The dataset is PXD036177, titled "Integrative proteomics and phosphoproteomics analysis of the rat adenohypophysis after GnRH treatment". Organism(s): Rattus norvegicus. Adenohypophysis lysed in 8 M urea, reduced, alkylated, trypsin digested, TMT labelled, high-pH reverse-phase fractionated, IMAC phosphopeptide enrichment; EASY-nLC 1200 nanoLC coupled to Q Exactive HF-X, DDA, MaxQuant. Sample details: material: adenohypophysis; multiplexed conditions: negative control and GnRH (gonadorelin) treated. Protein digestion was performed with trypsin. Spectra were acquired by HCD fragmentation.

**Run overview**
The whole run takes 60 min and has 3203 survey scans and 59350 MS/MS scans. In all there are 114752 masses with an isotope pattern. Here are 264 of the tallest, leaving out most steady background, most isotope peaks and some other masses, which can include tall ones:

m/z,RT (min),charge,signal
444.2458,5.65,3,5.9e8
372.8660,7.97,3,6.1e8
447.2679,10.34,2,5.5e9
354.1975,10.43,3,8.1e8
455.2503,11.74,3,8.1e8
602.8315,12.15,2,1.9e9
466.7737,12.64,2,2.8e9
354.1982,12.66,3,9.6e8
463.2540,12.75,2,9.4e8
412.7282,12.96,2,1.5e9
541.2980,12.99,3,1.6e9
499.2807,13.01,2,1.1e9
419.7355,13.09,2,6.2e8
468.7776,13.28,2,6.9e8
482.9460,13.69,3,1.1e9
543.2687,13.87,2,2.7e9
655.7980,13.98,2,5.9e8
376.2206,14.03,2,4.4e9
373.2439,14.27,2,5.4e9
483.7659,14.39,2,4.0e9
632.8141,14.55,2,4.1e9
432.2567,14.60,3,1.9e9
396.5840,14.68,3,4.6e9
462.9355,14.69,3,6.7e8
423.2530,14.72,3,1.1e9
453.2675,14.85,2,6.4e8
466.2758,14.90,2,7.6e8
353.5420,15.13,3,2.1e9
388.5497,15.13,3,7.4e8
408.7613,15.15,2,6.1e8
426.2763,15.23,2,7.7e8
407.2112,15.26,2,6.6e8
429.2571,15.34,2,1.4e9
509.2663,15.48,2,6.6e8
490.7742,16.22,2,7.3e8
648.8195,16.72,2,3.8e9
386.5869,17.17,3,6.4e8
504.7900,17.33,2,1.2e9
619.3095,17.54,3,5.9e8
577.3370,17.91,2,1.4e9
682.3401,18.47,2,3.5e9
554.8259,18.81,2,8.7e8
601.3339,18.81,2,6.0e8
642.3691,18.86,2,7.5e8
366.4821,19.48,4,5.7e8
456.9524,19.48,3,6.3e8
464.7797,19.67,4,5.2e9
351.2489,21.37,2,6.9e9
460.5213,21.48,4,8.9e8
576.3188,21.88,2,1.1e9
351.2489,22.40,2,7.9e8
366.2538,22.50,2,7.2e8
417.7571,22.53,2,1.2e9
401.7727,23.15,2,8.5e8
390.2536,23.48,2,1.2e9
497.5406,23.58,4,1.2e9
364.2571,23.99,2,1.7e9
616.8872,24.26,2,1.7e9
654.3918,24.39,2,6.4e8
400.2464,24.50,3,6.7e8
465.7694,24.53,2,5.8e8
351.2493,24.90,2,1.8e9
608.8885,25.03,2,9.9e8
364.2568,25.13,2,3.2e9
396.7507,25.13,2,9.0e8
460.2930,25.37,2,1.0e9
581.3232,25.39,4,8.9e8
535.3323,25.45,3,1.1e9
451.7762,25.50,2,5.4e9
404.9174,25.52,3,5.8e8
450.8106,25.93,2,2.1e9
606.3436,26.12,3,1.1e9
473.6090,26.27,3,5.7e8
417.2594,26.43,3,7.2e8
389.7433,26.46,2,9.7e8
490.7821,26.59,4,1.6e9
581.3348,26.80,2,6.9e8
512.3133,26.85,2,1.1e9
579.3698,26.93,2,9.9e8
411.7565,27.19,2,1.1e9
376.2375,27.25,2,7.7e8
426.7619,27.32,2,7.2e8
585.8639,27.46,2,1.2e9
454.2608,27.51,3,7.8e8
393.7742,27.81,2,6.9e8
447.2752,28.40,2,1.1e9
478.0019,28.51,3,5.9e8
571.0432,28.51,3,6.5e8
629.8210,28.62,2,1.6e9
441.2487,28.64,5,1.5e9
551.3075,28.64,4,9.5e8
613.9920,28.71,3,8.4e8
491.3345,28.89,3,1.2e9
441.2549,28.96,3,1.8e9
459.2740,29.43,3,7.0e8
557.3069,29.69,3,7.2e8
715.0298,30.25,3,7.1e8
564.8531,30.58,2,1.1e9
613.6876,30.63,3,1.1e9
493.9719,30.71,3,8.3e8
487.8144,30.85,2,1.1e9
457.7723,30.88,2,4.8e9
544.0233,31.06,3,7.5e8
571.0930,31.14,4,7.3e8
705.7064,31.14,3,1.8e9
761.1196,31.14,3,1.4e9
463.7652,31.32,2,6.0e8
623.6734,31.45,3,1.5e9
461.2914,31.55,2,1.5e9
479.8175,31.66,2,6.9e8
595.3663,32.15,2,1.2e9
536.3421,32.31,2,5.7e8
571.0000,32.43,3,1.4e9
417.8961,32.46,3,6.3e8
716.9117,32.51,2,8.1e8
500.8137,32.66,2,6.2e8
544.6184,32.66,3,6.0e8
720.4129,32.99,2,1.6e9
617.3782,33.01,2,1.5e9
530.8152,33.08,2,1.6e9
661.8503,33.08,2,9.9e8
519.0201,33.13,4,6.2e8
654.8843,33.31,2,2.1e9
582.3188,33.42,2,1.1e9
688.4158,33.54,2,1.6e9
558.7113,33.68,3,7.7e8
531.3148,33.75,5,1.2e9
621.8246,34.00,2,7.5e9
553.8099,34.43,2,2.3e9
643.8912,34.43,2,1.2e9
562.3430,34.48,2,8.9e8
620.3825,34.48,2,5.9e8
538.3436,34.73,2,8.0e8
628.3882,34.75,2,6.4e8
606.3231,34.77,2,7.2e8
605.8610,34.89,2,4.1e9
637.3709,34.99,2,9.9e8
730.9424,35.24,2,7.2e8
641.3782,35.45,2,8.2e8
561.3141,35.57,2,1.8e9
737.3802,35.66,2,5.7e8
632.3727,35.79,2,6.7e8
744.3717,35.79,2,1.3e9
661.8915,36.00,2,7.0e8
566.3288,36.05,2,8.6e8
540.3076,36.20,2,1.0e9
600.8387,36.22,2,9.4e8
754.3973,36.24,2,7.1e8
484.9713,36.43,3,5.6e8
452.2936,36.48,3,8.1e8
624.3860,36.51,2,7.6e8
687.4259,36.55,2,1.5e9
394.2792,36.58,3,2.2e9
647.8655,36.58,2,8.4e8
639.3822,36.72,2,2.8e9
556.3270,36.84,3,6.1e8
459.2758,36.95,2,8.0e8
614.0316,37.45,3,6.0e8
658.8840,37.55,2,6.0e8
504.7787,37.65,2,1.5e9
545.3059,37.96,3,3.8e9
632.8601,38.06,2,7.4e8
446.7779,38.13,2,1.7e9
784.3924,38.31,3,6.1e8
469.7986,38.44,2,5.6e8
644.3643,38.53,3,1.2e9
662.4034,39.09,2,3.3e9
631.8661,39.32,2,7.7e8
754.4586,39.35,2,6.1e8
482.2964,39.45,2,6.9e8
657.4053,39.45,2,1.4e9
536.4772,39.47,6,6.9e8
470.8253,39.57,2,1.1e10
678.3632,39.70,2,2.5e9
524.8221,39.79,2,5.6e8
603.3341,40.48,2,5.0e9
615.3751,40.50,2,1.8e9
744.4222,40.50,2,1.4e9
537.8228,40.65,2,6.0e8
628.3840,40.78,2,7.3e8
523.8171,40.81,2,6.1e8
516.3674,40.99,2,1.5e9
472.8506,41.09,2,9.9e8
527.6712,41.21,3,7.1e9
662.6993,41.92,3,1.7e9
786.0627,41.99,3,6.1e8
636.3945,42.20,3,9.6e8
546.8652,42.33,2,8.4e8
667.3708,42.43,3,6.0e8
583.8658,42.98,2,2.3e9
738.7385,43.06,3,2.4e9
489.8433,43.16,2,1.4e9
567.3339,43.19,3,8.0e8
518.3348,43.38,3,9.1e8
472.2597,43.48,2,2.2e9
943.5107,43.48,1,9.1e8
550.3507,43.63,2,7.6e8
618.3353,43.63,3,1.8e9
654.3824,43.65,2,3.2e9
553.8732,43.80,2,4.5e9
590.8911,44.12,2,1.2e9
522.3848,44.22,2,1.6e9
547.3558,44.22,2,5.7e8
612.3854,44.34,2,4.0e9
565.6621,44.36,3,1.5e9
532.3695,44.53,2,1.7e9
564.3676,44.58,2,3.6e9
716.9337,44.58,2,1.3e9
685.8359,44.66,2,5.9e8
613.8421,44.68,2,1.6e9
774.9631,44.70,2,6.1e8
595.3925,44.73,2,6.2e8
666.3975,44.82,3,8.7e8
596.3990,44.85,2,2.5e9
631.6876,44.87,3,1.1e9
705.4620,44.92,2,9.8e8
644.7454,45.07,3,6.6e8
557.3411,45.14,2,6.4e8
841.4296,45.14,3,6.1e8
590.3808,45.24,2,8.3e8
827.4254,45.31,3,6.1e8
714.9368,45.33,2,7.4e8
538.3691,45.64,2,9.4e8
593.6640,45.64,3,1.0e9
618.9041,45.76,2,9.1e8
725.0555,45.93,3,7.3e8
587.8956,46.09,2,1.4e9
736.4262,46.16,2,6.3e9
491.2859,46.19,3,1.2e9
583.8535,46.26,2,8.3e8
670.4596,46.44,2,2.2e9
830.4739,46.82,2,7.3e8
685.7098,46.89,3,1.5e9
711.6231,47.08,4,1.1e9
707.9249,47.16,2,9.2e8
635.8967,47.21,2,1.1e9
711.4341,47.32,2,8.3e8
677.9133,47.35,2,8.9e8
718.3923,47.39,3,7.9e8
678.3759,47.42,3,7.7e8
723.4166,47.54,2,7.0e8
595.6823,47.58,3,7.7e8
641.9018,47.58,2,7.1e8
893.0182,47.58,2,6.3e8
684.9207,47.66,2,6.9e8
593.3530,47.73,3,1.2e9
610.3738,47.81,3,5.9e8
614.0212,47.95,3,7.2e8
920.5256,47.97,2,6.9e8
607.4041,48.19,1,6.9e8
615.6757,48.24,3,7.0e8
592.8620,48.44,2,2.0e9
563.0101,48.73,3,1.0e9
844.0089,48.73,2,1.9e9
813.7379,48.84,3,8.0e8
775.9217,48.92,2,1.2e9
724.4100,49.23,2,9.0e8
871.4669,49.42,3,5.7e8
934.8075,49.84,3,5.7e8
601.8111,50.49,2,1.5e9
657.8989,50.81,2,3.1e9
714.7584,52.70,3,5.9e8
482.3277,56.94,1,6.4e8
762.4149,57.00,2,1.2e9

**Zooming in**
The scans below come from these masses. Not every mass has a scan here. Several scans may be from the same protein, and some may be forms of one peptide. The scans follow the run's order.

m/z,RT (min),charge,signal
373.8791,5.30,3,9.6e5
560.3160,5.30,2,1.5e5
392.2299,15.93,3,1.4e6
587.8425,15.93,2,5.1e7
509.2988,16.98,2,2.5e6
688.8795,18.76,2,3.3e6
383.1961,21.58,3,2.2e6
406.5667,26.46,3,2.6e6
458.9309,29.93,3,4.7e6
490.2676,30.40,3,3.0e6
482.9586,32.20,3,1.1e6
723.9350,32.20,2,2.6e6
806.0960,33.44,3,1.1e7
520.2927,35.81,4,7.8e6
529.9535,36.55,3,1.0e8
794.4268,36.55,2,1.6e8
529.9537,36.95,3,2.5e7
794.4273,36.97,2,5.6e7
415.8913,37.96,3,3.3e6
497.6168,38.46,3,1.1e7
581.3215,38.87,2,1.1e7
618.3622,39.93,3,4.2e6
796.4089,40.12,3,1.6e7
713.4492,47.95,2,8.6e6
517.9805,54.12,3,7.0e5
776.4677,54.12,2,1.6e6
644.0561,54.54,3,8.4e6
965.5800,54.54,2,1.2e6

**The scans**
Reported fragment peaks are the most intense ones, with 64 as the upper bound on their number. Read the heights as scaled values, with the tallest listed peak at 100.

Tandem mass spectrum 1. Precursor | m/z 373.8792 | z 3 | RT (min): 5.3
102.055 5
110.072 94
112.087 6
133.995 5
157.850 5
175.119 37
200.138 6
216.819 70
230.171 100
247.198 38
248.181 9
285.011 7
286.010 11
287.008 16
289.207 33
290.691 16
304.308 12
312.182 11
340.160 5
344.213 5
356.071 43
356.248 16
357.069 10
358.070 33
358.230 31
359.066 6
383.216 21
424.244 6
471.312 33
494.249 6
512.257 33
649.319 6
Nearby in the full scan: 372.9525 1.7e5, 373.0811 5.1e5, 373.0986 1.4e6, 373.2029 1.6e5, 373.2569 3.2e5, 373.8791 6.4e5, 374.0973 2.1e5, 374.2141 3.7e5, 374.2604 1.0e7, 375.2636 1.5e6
Annotated peaks:
- 175.119: y1 +R
- 312.182: y2 +H
- 383.216: y3 +A
- 512.257: y4 +E
- 649.319: y5 +H
- 358.230: b1 +[+229.1629]-Q
- 471.312: b2 +L
- 494.249: y4-H2O
- 102.055: imm(E)
- 110.072: imm(H)
- 112.087: imm(R-NH3)
- 230.171: intact tag
Best hit: [+229.1629]-QLHEAHR
Estimated probability: 99%
Also possible: none

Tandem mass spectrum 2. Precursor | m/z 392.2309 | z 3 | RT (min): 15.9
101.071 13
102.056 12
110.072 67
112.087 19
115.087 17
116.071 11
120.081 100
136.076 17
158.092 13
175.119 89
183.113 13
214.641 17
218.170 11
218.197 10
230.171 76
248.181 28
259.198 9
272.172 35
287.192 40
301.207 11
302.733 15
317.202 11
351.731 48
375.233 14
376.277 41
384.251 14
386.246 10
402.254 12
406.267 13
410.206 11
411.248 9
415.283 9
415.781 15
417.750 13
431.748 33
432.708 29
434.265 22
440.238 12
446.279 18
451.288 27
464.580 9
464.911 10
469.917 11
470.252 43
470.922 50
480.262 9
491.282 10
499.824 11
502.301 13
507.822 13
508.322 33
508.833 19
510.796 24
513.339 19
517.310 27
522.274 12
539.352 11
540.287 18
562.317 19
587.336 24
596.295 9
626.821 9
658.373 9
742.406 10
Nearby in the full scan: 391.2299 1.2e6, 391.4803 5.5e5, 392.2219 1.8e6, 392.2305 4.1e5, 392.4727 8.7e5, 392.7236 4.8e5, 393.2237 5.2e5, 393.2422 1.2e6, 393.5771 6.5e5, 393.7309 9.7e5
Annotated peaks:
- 175.119: y1 +R
- 375.233: y3 +LS
- 517.310: y5 +AA
- 402.254: b2 +[+229.1629]-TA
- 587.336: b4 +QG
- 658.373: b5 +A
- 158.092: y1-NH3
- 101.071: imm(Q)
- 112.087: imm(R-NH3)
- 230.171: intact tag
Best hit: [+229.1629]-TAQGAAALSR
Estimated probability: 98%
Also possible: none

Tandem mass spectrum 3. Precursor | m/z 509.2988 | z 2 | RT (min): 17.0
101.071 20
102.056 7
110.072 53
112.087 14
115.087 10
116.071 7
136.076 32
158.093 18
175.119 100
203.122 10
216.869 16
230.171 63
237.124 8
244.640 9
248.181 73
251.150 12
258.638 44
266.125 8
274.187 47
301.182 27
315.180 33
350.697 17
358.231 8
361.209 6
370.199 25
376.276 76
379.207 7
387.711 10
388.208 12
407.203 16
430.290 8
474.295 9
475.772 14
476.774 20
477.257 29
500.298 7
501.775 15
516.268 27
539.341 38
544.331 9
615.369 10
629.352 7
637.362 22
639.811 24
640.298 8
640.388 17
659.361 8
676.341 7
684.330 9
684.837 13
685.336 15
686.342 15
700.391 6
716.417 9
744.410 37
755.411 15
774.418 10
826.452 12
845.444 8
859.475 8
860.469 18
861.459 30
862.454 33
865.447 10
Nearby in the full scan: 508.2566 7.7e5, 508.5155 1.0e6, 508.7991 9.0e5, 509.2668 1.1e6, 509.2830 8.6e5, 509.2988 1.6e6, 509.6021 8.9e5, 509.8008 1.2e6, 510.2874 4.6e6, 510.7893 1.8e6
Annotated peaks:
- 175.119: y1 +R
- 274.187: y2 +V
- 358.231: b1 +[+229.1629]-Q
- 615.369: b4 +SLG
- 744.410: b5 +E
- 158.093: y1-NH3
- 826.452: b6-NH3
- 716.417: a5
- 500.298: prec-H2O^2+
- 101.071: imm(Q)
- 102.056: imm(E)
- 112.087: imm(R-NH3)
- 230.171: intact tag
Best hit: [+229.1629]-QSLGEVR
Estimated probability: 55%
Also possible: another sequence or form 45%

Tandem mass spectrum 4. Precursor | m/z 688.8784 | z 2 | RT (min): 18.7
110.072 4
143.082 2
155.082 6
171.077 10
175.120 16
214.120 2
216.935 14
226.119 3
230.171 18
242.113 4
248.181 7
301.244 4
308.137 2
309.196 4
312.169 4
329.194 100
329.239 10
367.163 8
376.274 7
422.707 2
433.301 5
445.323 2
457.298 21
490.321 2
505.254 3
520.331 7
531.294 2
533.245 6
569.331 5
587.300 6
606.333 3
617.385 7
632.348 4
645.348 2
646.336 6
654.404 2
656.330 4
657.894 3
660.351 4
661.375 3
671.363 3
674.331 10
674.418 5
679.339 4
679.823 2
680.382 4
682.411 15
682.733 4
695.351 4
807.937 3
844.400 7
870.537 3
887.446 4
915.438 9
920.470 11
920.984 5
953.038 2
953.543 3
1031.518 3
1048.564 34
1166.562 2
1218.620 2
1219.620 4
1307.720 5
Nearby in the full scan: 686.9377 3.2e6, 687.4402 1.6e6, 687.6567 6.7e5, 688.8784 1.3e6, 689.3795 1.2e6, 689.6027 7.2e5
Annotated peaks:
- 175.120: y1 +R
- 329.194: y3 +PG
- 695.351: y7
- 329.239: b1 +[+229.1629]-V
- 457.298: b2 +Q
- 682.411: b4 +PQ
- 1048.564: b8
- 312.169: y3-NH3
- 301.244: a1
- 155.082: PG internal
- 226.119: QP internal
- 367.163: PPGD internal
- 230.171: intact tag
Best hit: [+229.1629]-VQPQPPGDPGR
Estimated probability: 50%
Also possible: another sequence or form 50%

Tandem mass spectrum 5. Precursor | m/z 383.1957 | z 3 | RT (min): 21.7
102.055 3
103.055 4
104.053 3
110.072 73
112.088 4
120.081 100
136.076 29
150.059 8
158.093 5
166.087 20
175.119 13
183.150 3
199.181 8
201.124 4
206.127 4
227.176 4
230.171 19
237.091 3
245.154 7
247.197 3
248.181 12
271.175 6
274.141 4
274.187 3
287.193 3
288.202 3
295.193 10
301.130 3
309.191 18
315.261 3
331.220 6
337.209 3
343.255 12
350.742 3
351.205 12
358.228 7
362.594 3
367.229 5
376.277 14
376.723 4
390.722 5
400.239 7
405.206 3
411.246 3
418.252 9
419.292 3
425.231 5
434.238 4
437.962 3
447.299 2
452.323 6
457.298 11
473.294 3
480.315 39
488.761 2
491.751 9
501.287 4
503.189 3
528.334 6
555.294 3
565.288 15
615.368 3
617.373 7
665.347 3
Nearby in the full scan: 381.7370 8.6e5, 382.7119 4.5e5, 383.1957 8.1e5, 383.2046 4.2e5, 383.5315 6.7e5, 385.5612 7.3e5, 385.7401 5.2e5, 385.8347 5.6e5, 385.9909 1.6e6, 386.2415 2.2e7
Annotated peaks:
- 166.087: y1 +F
- 343.255: b1 +[+229.1629]-L
- 480.315: b2 +H
- 617.373: b3 +H
- 309.191: b3^2+
- 390.722: b4^2+ +Y
- 434.238: b5^2+ +S
- 491.751: b6^2+ +D
- 425.231: b5-H2O^2+
- 315.261: a1
- 452.323: a2
- 301.130: HY internal
- 503.189: HYSD internal
- 110.072: imm(H)
- 120.081: imm(F)
- 136.076: imm(Y)
- 230.171: intact tag
Best hit: [+229.1629]-LHHYSDF
Estimated probability: 95%
Also possible: none

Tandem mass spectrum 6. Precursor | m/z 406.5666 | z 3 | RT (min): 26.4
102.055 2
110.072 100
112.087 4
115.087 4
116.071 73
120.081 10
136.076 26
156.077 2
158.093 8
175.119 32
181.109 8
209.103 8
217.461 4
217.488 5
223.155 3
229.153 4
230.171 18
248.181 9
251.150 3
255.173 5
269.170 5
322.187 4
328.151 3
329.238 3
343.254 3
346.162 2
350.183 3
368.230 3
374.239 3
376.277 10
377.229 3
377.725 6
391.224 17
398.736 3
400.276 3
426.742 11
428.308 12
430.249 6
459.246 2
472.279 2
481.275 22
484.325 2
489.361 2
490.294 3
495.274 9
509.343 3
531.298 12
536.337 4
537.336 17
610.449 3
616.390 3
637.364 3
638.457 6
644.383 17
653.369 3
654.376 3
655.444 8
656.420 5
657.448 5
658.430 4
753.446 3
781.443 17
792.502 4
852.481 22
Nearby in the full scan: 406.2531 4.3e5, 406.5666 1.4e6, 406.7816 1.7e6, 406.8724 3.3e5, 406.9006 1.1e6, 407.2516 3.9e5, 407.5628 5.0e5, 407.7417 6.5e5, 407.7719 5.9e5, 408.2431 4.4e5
Annotated peaks:
- 116.071: y1 +P
- 229.153: y2 +L
- 459.246: y8^2+
- 430.249: b2 +[+229.1629]-AE
- 531.298: b3 +T
- 644.383: b4 +L
- 781.443: b5 +H
- 391.224: b5^2+
- 852.481: b6 +A
- 426.742: b6^2+
- 495.274: b7^2+ +H
- 616.390: a4
- 753.446: a5
- 181.109: HA-CO internal
- 209.103: HA internal
- 223.155: LH-CO internal
- 251.150: LH internal
- 322.187: LHA internal
- 346.162: HAH internal
- 102.055: imm(E)
- 110.072: imm(H)
- 230.171: intact tag
Best hit: [+229.1629]-AETLHAHLP
Estimated probability: 99%
Also possible: none

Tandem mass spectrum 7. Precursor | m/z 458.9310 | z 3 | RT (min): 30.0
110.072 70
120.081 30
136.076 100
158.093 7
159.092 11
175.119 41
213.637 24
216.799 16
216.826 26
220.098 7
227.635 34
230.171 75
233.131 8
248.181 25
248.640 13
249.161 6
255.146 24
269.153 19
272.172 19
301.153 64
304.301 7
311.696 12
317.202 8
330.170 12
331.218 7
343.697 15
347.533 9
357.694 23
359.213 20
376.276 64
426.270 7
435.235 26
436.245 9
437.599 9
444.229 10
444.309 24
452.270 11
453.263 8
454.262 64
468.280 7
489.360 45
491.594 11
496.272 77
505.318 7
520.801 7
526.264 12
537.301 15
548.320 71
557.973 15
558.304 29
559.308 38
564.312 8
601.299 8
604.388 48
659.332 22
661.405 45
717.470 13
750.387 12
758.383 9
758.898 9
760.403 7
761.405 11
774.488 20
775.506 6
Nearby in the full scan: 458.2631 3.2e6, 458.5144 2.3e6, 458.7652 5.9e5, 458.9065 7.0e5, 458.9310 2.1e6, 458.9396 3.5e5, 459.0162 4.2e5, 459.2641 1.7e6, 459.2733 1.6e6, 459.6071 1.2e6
Annotated peaks:
- 175.119: y1 +R
- 272.172: y2 +P
- 435.235: y3 +Y
- 548.320: y4 +L
- 661.405: y5 +L
- 774.488: y6 +L
- 317.202: b1 +[+229.1629]-S
- 454.262: b2 +H
- 227.635: b2^2+
- 601.299: b3 +M[+15.9949]
- 301.153: b3^2+
- 357.694: b4^2+ +L
- 158.093: y1-NH3
- 255.146: y2-NH3
- 537.301: b3-CH4SO
- 426.270: a2
- 437.599: prec-CH4SO^3+
- 110.072: imm(H)
- 136.076: imm(Y)
- 230.171: intact tag
Best hit: [+229.1629]-SHM[+15.9949]LLLYPR
Estimated probability: 99%
Also possible: none

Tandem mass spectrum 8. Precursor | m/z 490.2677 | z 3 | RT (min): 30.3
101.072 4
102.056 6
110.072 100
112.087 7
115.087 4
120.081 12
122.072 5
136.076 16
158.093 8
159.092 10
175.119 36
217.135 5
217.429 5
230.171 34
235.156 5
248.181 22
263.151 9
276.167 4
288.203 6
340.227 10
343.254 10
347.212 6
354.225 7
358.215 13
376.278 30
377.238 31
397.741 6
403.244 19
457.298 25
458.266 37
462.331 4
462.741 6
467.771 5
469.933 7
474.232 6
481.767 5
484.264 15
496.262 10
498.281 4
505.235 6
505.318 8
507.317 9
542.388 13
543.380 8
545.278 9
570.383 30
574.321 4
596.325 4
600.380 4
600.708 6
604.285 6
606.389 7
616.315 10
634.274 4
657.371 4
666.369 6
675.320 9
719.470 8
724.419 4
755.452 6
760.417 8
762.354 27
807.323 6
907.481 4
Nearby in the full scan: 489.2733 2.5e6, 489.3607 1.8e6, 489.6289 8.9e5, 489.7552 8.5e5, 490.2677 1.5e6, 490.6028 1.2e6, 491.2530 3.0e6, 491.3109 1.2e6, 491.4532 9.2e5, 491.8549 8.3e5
Annotated peaks:
- 175.119: y1 +R
- 604.285: y4 +DWQ
- 675.320: y5 +A
- 762.354: y6 +S
- 343.254: b1 +[+229.1629]-L
- 457.298: b2 +N
- 570.383: b3 +L
- 354.225: b4^2+ +H
- 397.741: b5^2+ +S
- 158.093: y1-NH3
- 481.767: b7-H2O^2+
- 542.388: a3
- 484.264: prec-H2O^3+
- 101.072: imm(Q)
- 110.072: imm(H)
- 112.087: imm(R-NH3)
- 159.092: imm(W)
- 230.171: intact tag
Best hit: [+229.1629]-LNLHSADWQR
Estimated probability: 99%
Also possible: none

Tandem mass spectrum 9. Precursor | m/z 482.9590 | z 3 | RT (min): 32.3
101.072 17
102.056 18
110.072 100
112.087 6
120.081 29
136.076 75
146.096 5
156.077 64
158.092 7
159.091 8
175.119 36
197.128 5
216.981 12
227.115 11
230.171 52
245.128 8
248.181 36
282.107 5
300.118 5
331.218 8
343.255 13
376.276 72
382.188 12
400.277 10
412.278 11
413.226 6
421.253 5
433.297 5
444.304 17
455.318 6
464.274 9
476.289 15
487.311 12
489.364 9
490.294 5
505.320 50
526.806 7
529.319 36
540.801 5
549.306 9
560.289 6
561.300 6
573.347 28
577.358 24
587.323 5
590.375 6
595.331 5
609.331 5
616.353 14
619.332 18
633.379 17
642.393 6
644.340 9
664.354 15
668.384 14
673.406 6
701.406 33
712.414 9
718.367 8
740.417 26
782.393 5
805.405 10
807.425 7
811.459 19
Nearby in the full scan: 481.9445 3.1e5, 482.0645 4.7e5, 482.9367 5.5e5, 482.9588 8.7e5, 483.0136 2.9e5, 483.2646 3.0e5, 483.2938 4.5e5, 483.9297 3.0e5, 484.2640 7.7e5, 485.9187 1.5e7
Annotated peaks:
- 376.276: y1 +K[+229.1629]
- 505.320: y2 +E
- 633.379: y3 +Q
- 331.218: b1 +[+229.1629]-T
- 444.304: b2 +L
- 573.347: b3 +E
- 701.406: b4 +Q
- 487.311: y2-H2O
- 616.353: y3-NH3
- 673.406: a4
- 101.072: imm(Q)
- 102.056: imm(E)
- 230.171: intact tag
Best hit: [+229.1629]-TLEQLQEK[+229.1629]
Estimated probability: 99%
Also possible: none

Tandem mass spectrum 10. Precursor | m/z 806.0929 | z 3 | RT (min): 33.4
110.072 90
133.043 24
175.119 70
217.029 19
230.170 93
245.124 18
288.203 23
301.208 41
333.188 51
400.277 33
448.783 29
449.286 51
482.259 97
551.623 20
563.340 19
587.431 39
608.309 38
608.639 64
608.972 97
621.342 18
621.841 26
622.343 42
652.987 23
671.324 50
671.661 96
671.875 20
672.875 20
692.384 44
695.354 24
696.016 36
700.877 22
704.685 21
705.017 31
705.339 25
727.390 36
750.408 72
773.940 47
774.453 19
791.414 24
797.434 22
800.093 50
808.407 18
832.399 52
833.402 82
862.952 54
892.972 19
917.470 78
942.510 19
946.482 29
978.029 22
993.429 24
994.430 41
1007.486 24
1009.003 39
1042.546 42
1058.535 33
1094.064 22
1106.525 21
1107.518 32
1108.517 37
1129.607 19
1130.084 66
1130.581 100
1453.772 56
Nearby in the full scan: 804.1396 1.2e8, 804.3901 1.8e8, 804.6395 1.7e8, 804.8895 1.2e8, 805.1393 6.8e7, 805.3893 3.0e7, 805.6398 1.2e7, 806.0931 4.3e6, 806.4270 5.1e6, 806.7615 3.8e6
Annotated peaks:
- 175.119: y1 +R
- 333.188: y3 +AS
- 917.470: y9
- 1453.772: y15
- 727.390: y15^2+
- 862.952: y17^2+ +DR
- 1009.003: y19^2+ +YE
- 1058.535: y20^2+ +V
- 301.208: b1 +[+229.1629]-A
- 400.277: b2 +V
- 563.340: b3 +Y
- 692.384: b4 +E
- 482.259: b6^2+ +DR
- 700.877: b11^2+
- 750.408: b12^2+ +V
- 892.972: b15^2+ +PTS
- 942.510: b16^2+ +V
- 978.029: b17^2+ +A
- 1042.546: b18^2+ +E
- 245.124: y2-NH3
- 946.482: b6-NH3
- 800.093: prec-H2O^3+
- 230.170: intact tag
Best hit: [+229.1629]-AVYEDRPPGSVVPTSVAEASR
Estimated probability: 99%
Also possible: none

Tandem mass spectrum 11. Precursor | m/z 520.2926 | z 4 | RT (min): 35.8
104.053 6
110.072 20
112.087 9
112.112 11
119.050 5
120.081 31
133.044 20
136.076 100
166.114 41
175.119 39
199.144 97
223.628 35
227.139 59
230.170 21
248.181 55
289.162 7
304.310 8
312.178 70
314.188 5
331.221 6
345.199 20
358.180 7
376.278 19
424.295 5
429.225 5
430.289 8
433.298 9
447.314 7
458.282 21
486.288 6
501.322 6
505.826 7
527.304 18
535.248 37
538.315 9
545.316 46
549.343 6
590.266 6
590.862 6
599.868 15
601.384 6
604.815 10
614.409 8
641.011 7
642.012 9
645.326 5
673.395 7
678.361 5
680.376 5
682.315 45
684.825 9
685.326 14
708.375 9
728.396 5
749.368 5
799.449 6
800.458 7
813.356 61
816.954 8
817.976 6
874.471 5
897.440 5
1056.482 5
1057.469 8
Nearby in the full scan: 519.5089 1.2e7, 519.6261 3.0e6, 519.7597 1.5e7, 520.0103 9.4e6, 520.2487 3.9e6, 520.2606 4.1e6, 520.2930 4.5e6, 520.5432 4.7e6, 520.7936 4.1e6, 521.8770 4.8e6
Annotated peaks:
- 175.119: y1 +R
- 331.221: y2 +R
- 166.114: y2^2+
- 223.628: y3^2+ +D
- 424.295: b3^2+ +[+229.1629]-K[+229.1629]LF
- 505.826: b4^2+ +Y
- 549.343: b5^2+ +S
- 599.868: b6^2+ +T
- 673.395: b7^2+ +F
- 816.954: b10^2+ +ATD
- 874.471: b11^2+ +D
- 429.225: y3-NH3
- 358.180: y6-H2O^2+
- 590.862: b6-H2O^2+
- 112.087: imm(R-NH3)
- 120.081: imm(F)
- 136.076: imm(Y)
- 230.170: intact tag
Best hit: [+229.1629]-K[+229.1629]LFYSTFATDDRR
Estimated probability: 99%
Also possible: none

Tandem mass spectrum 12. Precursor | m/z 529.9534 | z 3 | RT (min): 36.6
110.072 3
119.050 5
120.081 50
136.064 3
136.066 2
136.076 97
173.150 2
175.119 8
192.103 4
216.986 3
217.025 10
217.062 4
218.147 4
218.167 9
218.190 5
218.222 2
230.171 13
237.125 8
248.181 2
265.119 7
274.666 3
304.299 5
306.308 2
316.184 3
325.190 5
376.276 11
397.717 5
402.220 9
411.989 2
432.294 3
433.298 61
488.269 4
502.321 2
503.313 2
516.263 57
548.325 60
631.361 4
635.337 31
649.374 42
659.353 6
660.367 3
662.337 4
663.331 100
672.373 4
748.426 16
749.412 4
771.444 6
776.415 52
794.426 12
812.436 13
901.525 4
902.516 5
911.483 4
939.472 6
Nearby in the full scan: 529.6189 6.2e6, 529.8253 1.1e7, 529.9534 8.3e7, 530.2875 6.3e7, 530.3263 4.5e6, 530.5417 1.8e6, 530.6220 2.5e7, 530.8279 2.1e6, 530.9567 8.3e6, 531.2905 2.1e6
Annotated peaks:
- 376.276: y1 +K[+229.1629]
- 433.298: y2 +G
- 548.325: y3 +N[+0.9840]
- 274.666: y3^2+
- 649.374: y4 +T
- 325.190: y4^2+
- 812.436: y5 +Y
- 402.220: b2 +[+229.1629]-GD
- 516.263: b3 +N
- 663.331: b4 +F
- 776.415: b5 +L
- 939.472: b6 +Y
- 631.361: y4-H2O
- 316.184: y4-H2O^2+
- 794.426: y5-H2O
- 397.717: y5-H2O^2+
- 488.269: a3
- 635.337: a4
- 911.483: a6
- 237.125: YT-CO internal
- 265.119: YT internal
- 120.081: imm(F)
- 136.076: imm(Y)
- 230.171: intact tag
Best hit: [+229.1629]-GDNFLYTN[+0.9840]GK[+229.1629]
Estimated probability: 99%
Also possible: none

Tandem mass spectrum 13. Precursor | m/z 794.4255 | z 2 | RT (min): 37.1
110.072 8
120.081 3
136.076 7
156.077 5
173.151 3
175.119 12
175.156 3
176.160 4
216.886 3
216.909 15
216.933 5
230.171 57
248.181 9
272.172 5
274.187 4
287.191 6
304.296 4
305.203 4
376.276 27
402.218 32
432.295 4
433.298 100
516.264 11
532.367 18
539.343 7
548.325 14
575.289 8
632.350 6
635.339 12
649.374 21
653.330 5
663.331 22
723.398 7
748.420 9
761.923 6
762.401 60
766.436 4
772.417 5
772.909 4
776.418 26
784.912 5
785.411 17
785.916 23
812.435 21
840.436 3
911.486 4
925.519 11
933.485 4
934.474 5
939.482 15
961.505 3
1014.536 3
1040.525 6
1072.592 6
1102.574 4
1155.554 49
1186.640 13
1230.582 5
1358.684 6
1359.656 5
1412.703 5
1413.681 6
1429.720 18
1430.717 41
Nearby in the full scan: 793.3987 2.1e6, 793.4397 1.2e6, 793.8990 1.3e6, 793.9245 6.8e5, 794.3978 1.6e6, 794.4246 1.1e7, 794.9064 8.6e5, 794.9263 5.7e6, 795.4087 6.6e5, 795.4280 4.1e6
Same neutral mass as scan 12, at another charge. Recurring here: that scan's b4, b5, b6, y1, y2, y3, y4 and y5.
Annotated peaks:
- 376.276: y1 +K[+229.1629]
- 433.298: y2 +G
- 548.325: y3 +N[+0.9840]
- 649.374: y4 +T
- 812.435: y5 +Y
- 925.519: y6 +L
- 1072.592: y7 +F
- 1186.640: y8 +N
- 287.191: b1 +[+229.1629]-G
- 402.218: b2 +D
- 516.264: b3 +N
- 663.331: b4 +F
- 776.418: b5 +L
- 939.482: b6 +Y
- 1040.525: b7 +T
- 1155.554: b8 +N[+0.9840]
- 632.350: y4-NH3
- 635.339: a4
- 748.420: a5
- 911.486: a6
- 785.411: prec-H2O^2+
- 785.916: prec-NH3^2+
- 120.081: imm(F)
- 136.076: imm(Y)
- 230.171: intact tag
Best hit: [+229.1629]-GDNFLYTN[+0.9840]GK[+229.1629]
Estimated probability: 99%
Also possible: none

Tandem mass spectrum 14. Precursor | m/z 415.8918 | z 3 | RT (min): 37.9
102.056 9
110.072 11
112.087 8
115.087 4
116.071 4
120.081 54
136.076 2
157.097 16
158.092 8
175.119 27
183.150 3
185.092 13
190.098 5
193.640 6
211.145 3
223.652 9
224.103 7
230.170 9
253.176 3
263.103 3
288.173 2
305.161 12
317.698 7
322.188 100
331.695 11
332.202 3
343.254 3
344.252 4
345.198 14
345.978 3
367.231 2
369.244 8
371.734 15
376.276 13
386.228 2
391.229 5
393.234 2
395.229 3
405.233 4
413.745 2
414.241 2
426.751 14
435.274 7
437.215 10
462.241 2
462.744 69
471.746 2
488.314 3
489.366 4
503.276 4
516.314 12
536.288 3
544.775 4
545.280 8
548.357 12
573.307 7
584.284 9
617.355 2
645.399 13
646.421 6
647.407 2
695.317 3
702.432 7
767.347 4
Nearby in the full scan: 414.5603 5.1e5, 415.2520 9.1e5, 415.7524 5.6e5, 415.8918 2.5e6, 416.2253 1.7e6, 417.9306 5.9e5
Annotated peaks:
- 175.119: y1 +R
- 322.188: y2 +F
- 437.215: y3 +D
- 584.284: y4 +F
- 193.640: b1^2+ +[+229.1629]-R
- 331.695: b3^2+ +FE
- 405.233: b4^2+ +F
- 462.744: b5^2+ +D
- 158.092: y1-NH3
- 305.161: y2-NH3
- 695.317: y5-H2O
- 516.314: b2-NH3
- 263.103: FD internal
- 102.056: imm(E)
- 112.087: imm(R-NH3)
- 120.081: imm(F)
- 230.170: intact tag
Best hit: [+229.1629]-RFEFDFR
Estimated probability: 99%
Also possible: none

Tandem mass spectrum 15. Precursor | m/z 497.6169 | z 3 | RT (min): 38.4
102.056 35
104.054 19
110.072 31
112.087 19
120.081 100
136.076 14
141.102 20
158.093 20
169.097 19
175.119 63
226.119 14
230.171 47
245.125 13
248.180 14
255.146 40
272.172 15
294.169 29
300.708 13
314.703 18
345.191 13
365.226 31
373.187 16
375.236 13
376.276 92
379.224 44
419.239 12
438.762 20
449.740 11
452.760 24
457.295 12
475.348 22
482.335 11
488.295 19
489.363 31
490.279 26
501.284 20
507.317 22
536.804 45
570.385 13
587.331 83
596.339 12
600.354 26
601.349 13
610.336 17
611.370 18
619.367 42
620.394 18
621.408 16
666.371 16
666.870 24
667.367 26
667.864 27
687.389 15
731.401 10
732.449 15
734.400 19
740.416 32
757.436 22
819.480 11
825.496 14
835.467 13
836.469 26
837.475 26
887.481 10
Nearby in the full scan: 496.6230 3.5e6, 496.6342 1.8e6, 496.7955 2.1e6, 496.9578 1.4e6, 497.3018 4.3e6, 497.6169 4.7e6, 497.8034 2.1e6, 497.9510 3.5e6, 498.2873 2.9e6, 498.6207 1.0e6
Annotated peaks:
- 175.119: y1 +R
- 272.172: y2 +P
- 419.239: y3 +F
- 490.279: y4 +A
- 587.331: y5 +P
- 294.169: y5^2+
- 734.400: y6 +F
- 314.703: b3^2+ +[+229.1629]-RLE
- 757.436: b4 +E
- 379.224: b4^2+
- 452.760: b5^2+ +F
- 501.284: b6^2+ +P
- 536.804: b7^2+ +A
- 610.336: b8^2+ +F
- 158.093: y1-NH3
- 255.146: y2-NH3
- 611.370: b3-NH3
- 740.416: b4-NH3
- 887.481: b5-NH3
- 141.102: PA-CO internal
- 169.097: PA internal
- 102.056: imm(E)
- 112.087: imm(R-NH3)
- 120.081: imm(F)
- 230.171: intact tag
Best hit: [+229.1629]-RLEEFPAFPR
Estimated probability: 99%
Also possible: none

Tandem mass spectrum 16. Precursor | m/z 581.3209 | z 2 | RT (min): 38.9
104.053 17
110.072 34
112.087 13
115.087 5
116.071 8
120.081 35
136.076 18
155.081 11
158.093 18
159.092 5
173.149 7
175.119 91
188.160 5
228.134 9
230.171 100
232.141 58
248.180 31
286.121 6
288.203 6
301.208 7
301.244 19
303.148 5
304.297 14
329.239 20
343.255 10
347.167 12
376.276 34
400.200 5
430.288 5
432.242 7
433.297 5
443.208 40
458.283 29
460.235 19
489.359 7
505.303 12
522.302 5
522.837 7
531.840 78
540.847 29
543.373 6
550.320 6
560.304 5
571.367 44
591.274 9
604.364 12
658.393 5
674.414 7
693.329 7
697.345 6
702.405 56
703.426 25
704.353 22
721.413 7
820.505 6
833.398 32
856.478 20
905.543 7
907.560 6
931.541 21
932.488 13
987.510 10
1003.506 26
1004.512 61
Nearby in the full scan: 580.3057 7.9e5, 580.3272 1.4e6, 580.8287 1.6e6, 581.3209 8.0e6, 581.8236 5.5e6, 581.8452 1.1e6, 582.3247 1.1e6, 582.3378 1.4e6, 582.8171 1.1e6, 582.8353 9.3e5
Annotated peaks:
- 175.119: y1 +R
- 460.235: y4 +PGM
- 591.274: y5 +M
- 704.353: y6 +L
- 833.398: y7 +E
- 329.239: b1 +[+229.1629]-V
- 458.283: b2 +E
- 571.367: b3 +L
- 702.405: b4 +M
- 856.478: b6 +PG
- 987.510: b7 +M
- 158.093: y1-NH3
- 443.208: y4-NH3
- 301.244: a1
- 430.288: a2
- 543.373: a3
- 674.414: a4
- 286.121: MPG internal
- 104.053: imm(M)
- 112.087: imm(R-NH3)
- 230.171: intact tag
Best hit: [+229.1629]-VELMPGMR
Estimated probability: 99%
Also possible: none

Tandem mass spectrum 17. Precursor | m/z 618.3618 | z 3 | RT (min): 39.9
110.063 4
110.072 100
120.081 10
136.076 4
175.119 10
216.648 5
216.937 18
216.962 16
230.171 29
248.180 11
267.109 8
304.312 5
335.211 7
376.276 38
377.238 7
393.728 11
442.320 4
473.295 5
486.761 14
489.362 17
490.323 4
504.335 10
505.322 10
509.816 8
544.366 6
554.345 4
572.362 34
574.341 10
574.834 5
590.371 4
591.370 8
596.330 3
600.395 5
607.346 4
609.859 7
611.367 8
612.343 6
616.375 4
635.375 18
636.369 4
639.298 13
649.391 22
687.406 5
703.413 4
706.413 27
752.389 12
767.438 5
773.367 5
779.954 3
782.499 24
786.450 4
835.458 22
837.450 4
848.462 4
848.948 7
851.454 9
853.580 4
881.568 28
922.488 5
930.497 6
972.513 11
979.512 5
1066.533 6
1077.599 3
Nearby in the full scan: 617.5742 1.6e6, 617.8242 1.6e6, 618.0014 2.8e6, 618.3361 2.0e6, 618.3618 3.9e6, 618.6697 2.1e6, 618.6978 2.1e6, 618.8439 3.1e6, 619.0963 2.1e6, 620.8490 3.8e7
Annotated peaks:
- 376.276: y1 +K[+229.1629]
- 504.335: y2 +Q
- 635.375: y3 +M
- 706.413: y4 +A
- 835.458: y5 +E
- 972.513: y6 +H
- 486.761: y6^2+
- 473.295: b3 +[+229.1629]-GVS
- 572.362: b4 +V
- 782.499: b6 +PL
- 881.568: b7 +V
- 509.816: b8^2+ +H
- 574.341: b9^2+ +E
- 609.859: b10^2+ +A
- 554.345: b4-H2O
- 544.366: a4
- 267.109: HE internal
- 110.072: imm(H)
- 230.171: intact tag
Best hit: [+229.1629]-GVSVPLVHEAMQK[+229.1629]
Estimated probability: 99%
Also possible: none
Likely interfering peptide: [+229.1629]-MYDLVAGSHC[+57.0215]LK[+229.1629], charge 3, m/z 618.00; its peaks: y2 489.362, b3 639.298, y3 649.391, b4 752.389, y4 786.450, b5 851.454, b6 922.488, b7 979.512

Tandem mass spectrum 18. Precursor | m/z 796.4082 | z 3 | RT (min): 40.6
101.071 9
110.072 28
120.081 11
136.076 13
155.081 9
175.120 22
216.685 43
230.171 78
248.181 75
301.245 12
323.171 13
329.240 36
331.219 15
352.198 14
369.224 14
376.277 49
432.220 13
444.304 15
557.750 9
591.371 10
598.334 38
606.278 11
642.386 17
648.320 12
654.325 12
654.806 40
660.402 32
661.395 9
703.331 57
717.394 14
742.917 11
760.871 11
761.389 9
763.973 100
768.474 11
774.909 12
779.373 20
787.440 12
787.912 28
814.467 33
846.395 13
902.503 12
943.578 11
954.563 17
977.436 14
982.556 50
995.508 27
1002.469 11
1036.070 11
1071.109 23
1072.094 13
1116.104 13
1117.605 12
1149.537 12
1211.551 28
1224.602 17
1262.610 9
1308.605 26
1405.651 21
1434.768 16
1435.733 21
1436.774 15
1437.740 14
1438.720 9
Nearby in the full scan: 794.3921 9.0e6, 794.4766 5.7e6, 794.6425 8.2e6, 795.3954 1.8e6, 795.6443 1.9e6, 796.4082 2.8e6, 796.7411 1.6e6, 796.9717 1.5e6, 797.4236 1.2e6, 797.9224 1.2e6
Annotated peaks:
- 175.120: y1 +R
- 432.220: y3 +QE
- 846.395: y7
- 977.436: y8 +M
- 557.750: y9^2+ +H
- 1211.551: y10 +P
- 606.278: y10^2+
- 1308.605: y11 +P
- 654.806: y11^2+
- 1405.651: y12 +P
- 703.331: y12^2+
- 329.240: b1 +[+229.1629]-V
- 660.402: b4 +PFS
- 814.467: b6 +PG
- 982.556: b8 +PA
- 642.386: b4-H2O
- 301.245: a1
- 954.563: a8
- 323.171: PGPA internal
- 101.071: imm(Q)
- 110.072: imm(H)
- 120.081: imm(F)
- 230.171: intact tag
Best hit: [+229.1629]-VPFSPGPAPPPHMGELDQER
Estimated probability: 99%
Also possible: none

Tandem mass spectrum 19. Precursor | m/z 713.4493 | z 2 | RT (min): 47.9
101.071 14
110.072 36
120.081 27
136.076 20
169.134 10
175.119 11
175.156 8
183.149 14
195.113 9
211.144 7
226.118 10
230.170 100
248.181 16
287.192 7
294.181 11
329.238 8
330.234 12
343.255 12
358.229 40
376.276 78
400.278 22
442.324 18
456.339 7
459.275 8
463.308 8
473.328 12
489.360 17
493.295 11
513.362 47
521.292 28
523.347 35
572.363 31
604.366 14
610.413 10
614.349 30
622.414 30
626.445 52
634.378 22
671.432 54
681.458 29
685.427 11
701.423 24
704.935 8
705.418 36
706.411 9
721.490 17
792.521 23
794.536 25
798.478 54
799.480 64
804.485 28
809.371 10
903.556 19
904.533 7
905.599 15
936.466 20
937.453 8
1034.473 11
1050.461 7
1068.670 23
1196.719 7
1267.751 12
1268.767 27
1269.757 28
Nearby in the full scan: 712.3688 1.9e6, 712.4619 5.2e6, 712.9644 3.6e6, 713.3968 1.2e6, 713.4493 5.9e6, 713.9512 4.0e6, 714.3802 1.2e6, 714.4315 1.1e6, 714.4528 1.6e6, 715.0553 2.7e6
Annotated peaks:
- 376.276: y1 +K[+229.1629]
- 523.347: y2 +F
- 622.414: y3 +V
- 721.490: y4 +V
- 792.521: y5 +A
- 905.599: y6 +L
- 1068.670: y7 +Y
- 358.229: b1 +[+229.1629]-Q
- 521.292: b2 +Y
- 634.378: b3 +L
- 705.418: b4 +A
- 804.485: b5 +V
- 903.556: b6 +V
- 330.234: a1
- 493.295: a2
- 704.935: prec-NH3^2+
- 101.071: imm(Q)
- 120.081: imm(F)
- 136.076: imm(Y)
- 230.170: intact tag
Best hit: [+229.1629]-QYLAVVFK[+229.1629]
Estimated probability: 99%
Also possible: none

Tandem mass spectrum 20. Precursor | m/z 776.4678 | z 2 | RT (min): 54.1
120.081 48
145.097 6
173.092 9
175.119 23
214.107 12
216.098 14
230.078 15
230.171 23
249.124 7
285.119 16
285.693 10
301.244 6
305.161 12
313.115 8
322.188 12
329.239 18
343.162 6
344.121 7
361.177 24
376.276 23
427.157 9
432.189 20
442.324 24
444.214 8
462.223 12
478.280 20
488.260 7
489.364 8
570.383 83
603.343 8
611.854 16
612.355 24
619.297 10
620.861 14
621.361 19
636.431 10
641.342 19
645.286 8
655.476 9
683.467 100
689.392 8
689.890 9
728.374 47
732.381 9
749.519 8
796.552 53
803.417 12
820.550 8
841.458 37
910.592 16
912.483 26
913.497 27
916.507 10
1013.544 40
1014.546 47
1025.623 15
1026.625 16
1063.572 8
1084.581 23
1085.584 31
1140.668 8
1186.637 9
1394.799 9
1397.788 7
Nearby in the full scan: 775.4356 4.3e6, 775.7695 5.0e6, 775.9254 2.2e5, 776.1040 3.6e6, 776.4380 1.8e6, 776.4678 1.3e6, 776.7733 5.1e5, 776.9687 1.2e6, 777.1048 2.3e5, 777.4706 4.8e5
Annotated peaks:
- 376.276: y1 +K[+229.1629]
- 489.364: y2 +L
- 636.431: y3 +F
- 749.519: y4 +L
- 820.550: y5 +A
- 488.260: b2 +[+229.1629]-EE
- 619.297: b3 +M
- 732.381: b4 +L
- 803.417: b5 +A
- 916.507: b6 +L
- 1063.572: b7 +F
- 120.081: imm(F)
- 230.171: intact tag
Best hit: [+229.1629]-EEMLALFLK[+229.1629]
Estimated probability: 90%
Also possible: none

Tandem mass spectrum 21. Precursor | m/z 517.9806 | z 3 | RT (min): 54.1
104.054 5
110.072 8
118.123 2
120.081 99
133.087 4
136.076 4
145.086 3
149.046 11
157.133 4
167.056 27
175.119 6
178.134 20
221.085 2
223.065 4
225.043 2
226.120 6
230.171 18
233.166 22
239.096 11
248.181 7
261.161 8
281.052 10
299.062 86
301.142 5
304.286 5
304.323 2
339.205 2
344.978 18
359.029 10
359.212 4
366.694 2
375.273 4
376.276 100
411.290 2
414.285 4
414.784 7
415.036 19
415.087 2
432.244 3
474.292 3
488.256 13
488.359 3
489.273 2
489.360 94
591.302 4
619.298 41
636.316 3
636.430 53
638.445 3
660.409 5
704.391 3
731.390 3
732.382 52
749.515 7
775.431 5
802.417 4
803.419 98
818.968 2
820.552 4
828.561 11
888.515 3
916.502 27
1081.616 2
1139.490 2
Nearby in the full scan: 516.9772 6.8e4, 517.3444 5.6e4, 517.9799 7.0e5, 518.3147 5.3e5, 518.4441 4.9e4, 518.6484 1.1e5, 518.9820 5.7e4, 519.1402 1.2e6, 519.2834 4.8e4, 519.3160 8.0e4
The same neutral mass as scan 20, at another charge and at about the same time. Shared peaks include that scan's b4, b5, b6, y1, y2, y3, y4 and y5.
Annotated peaks:
- 376.276: y1 +K[+229.1629]
- 489.360: y2 +L
- 636.430: y3 +F
- 749.515: y4 +L
- 820.552: y5 +A
- 359.212: b1 +[+229.1629]-E
- 488.256: b2 +E
- 619.298: b3 +M
- 732.382: b4 +L
- 803.419: b5 +A
- 916.502: b6 +L
- 591.302: a3
- 704.391: a4
- 888.515: a6
- 233.166: LF-CO internal
- 261.161: LF internal
- 104.054: imm(M)
- 120.081: imm(F)
- 230.171: intact tag
Best hit: [+229.1629]-EEMLALFLK[+229.1629]
Estimated probability: 99%
Also possible: none

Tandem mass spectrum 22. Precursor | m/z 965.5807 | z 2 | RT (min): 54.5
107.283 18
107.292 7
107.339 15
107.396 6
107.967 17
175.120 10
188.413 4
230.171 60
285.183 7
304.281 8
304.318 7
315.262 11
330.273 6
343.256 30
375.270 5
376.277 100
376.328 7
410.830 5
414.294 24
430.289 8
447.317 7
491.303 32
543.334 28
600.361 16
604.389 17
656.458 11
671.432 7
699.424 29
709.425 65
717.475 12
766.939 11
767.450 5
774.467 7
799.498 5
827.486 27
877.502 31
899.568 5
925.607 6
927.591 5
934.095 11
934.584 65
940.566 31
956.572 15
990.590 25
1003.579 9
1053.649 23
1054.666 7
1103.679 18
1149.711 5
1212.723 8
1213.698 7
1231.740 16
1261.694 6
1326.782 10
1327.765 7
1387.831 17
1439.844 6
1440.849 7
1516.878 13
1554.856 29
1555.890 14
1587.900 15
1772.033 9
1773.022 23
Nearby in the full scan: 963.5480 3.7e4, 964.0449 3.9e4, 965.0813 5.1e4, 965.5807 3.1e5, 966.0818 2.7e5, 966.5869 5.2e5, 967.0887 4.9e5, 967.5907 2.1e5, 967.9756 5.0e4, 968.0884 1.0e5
Annotated peaks:
- 376.277: y1 +K[+229.1629]
- 491.303: y2 +D
- 604.389: y3 +I
- 717.475: y4 +L
- 877.502: y5 +C[+57.0215]
- 990.590: y6 +L
- 1103.679: y7 +L
- 1231.740: y8 +Q
- 1387.831: y10 +GV
- 1516.878: y11 +E
- 1587.900: y12 +A
- 343.256: b1 +[+229.1629]-L
- 414.294: b2 +A
- 543.334: b3 +E
- 600.361: b4 +G
- 699.424: b5 +V
- 827.486: b6 +Q
- 940.566: b7 +L
- 1053.649: b8 +L
- 1213.698: b9 +C[+57.0215]
- 1326.782: b10 +L
- 1439.844: b11 +I
- 1554.856: b12 +D
- 315.262: a1
- 671.432: a5
- 956.572: prec-H2O^2+
- 230.171: intact tag
- 1440.849: b11 isotope
Best hit: [+229.1629]-LAEGVQLLC[+57.0215]LIDK[+229.1629]
Estimated probability: 99%
Also possible: none

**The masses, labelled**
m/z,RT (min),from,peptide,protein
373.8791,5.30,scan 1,[+229.1629]-QLHEAHR,Dmd
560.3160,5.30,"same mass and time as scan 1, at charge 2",[+229.1629]-QLHEAHR,Dmd
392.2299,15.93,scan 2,[+229.1629]-TAQGAAALSR,Galk1
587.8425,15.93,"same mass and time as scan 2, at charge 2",[+229.1629]-TAQGAAALSR,Galk1
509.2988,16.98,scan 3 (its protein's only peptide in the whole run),[+229.1629]-QSLGEVR (uncertain),"Igsf3, if the peptide is right (rests on one peptide)"
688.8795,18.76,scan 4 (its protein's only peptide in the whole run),[+229.1629]-VQPQPPGDPGR (only a guess),"Pkd2, if the peptide is right (rests on one peptide)"
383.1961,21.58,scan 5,[+229.1629]-LHHYSDF,Utp18
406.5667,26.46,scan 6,[+229.1629]-AETLHAHLP,Snx15
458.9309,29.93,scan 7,[+229.1629]-SHM[+15.9949]LLLYPR,Wdr11
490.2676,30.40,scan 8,[+229.1629]-LNLHSADWQR,Dmd
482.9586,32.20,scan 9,[+229.1629]-TLEQLQEK[+229.1629],Brpf1
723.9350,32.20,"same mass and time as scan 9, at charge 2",[+229.1629]-TLEQLQEK[+229.1629],Brpf1
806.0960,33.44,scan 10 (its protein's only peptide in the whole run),[+229.1629]-AVYEDRPPGSVVPTSVAEASR,Wdr13 (rests on one peptide)
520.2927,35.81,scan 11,[+229.1629]-K[+229.1629]LFYSTFATDDRR,Echs1
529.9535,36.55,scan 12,[+229.1629]-GDNFLYTN[+0.9840]GK[+229.1629],Wdr1
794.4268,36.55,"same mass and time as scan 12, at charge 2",[+229.1629]-GDNFLYTN[+0.9840]GK[+229.1629],Wdr1
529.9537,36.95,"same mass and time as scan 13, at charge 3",[+229.1629]-GDNFLYTN[+0.9840]GK[+229.1629],Wdr1
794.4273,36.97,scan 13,[+229.1629]-GDNFLYTN[+0.9840]GK[+229.1629],Wdr1
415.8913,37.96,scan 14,[+229.1629]-RFEFDFR,Gigyf2
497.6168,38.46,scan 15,[+229.1629]-RLEEFPAFPR,Snx15
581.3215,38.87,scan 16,[+229.1629]-VELMPGMR,Flii
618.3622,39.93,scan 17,[+229.1629]-GVSVPLVHEAMQK[+229.1629],Gigyf2
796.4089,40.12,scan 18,[+229.1629]-VPFSPGPAPPPHMGELDQER,Gigyf2
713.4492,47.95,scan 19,[+229.1629]-QYLAVVFK[+229.1629],Wdr11
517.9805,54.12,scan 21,[+229.1629]-EEMLALFLK[+229.1629],Gigyf2
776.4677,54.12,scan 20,[+229.1629]-EEMLALFLK[+229.1629],Gigyf2
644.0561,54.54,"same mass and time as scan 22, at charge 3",[+229.1629]-LAEGVQLLC[+57.0215]LIDK[+229.1629],Wdr11
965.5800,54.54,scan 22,[+229.1629]-LAEGVQLLC[+57.0215]LIDK[+229.1629],Wdr11

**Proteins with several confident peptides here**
- Scans 1 and 8: 2 peptides of Dystrophin (Dmd, P11530). These scans cover residues 2910-2919 and 3029-3035 of its 3677 residues.
- Scans 6 and 15: 2 peptides of Sorting nexin-15 (Snx15, Q4V896). These scans cover residues 73-82 and 330-338 of its 338 residues.
- Scans 7, 19 and 22: 3 peptides of WD repeat domain 11 (Wdr11, A0A8I6ACB1). These scans cover residues 258-266, 581-588 and 1063-1075 of its 1224 residues.
- Scans 14, 17, 18, 20 and 21: 4 peptides of GRB10 interacting GYF protein 2 (Gigyf2, A0A096MKC0). These scans cover residues 46-54, 255-261, 524-536 and 591-610 of its 1307 residues.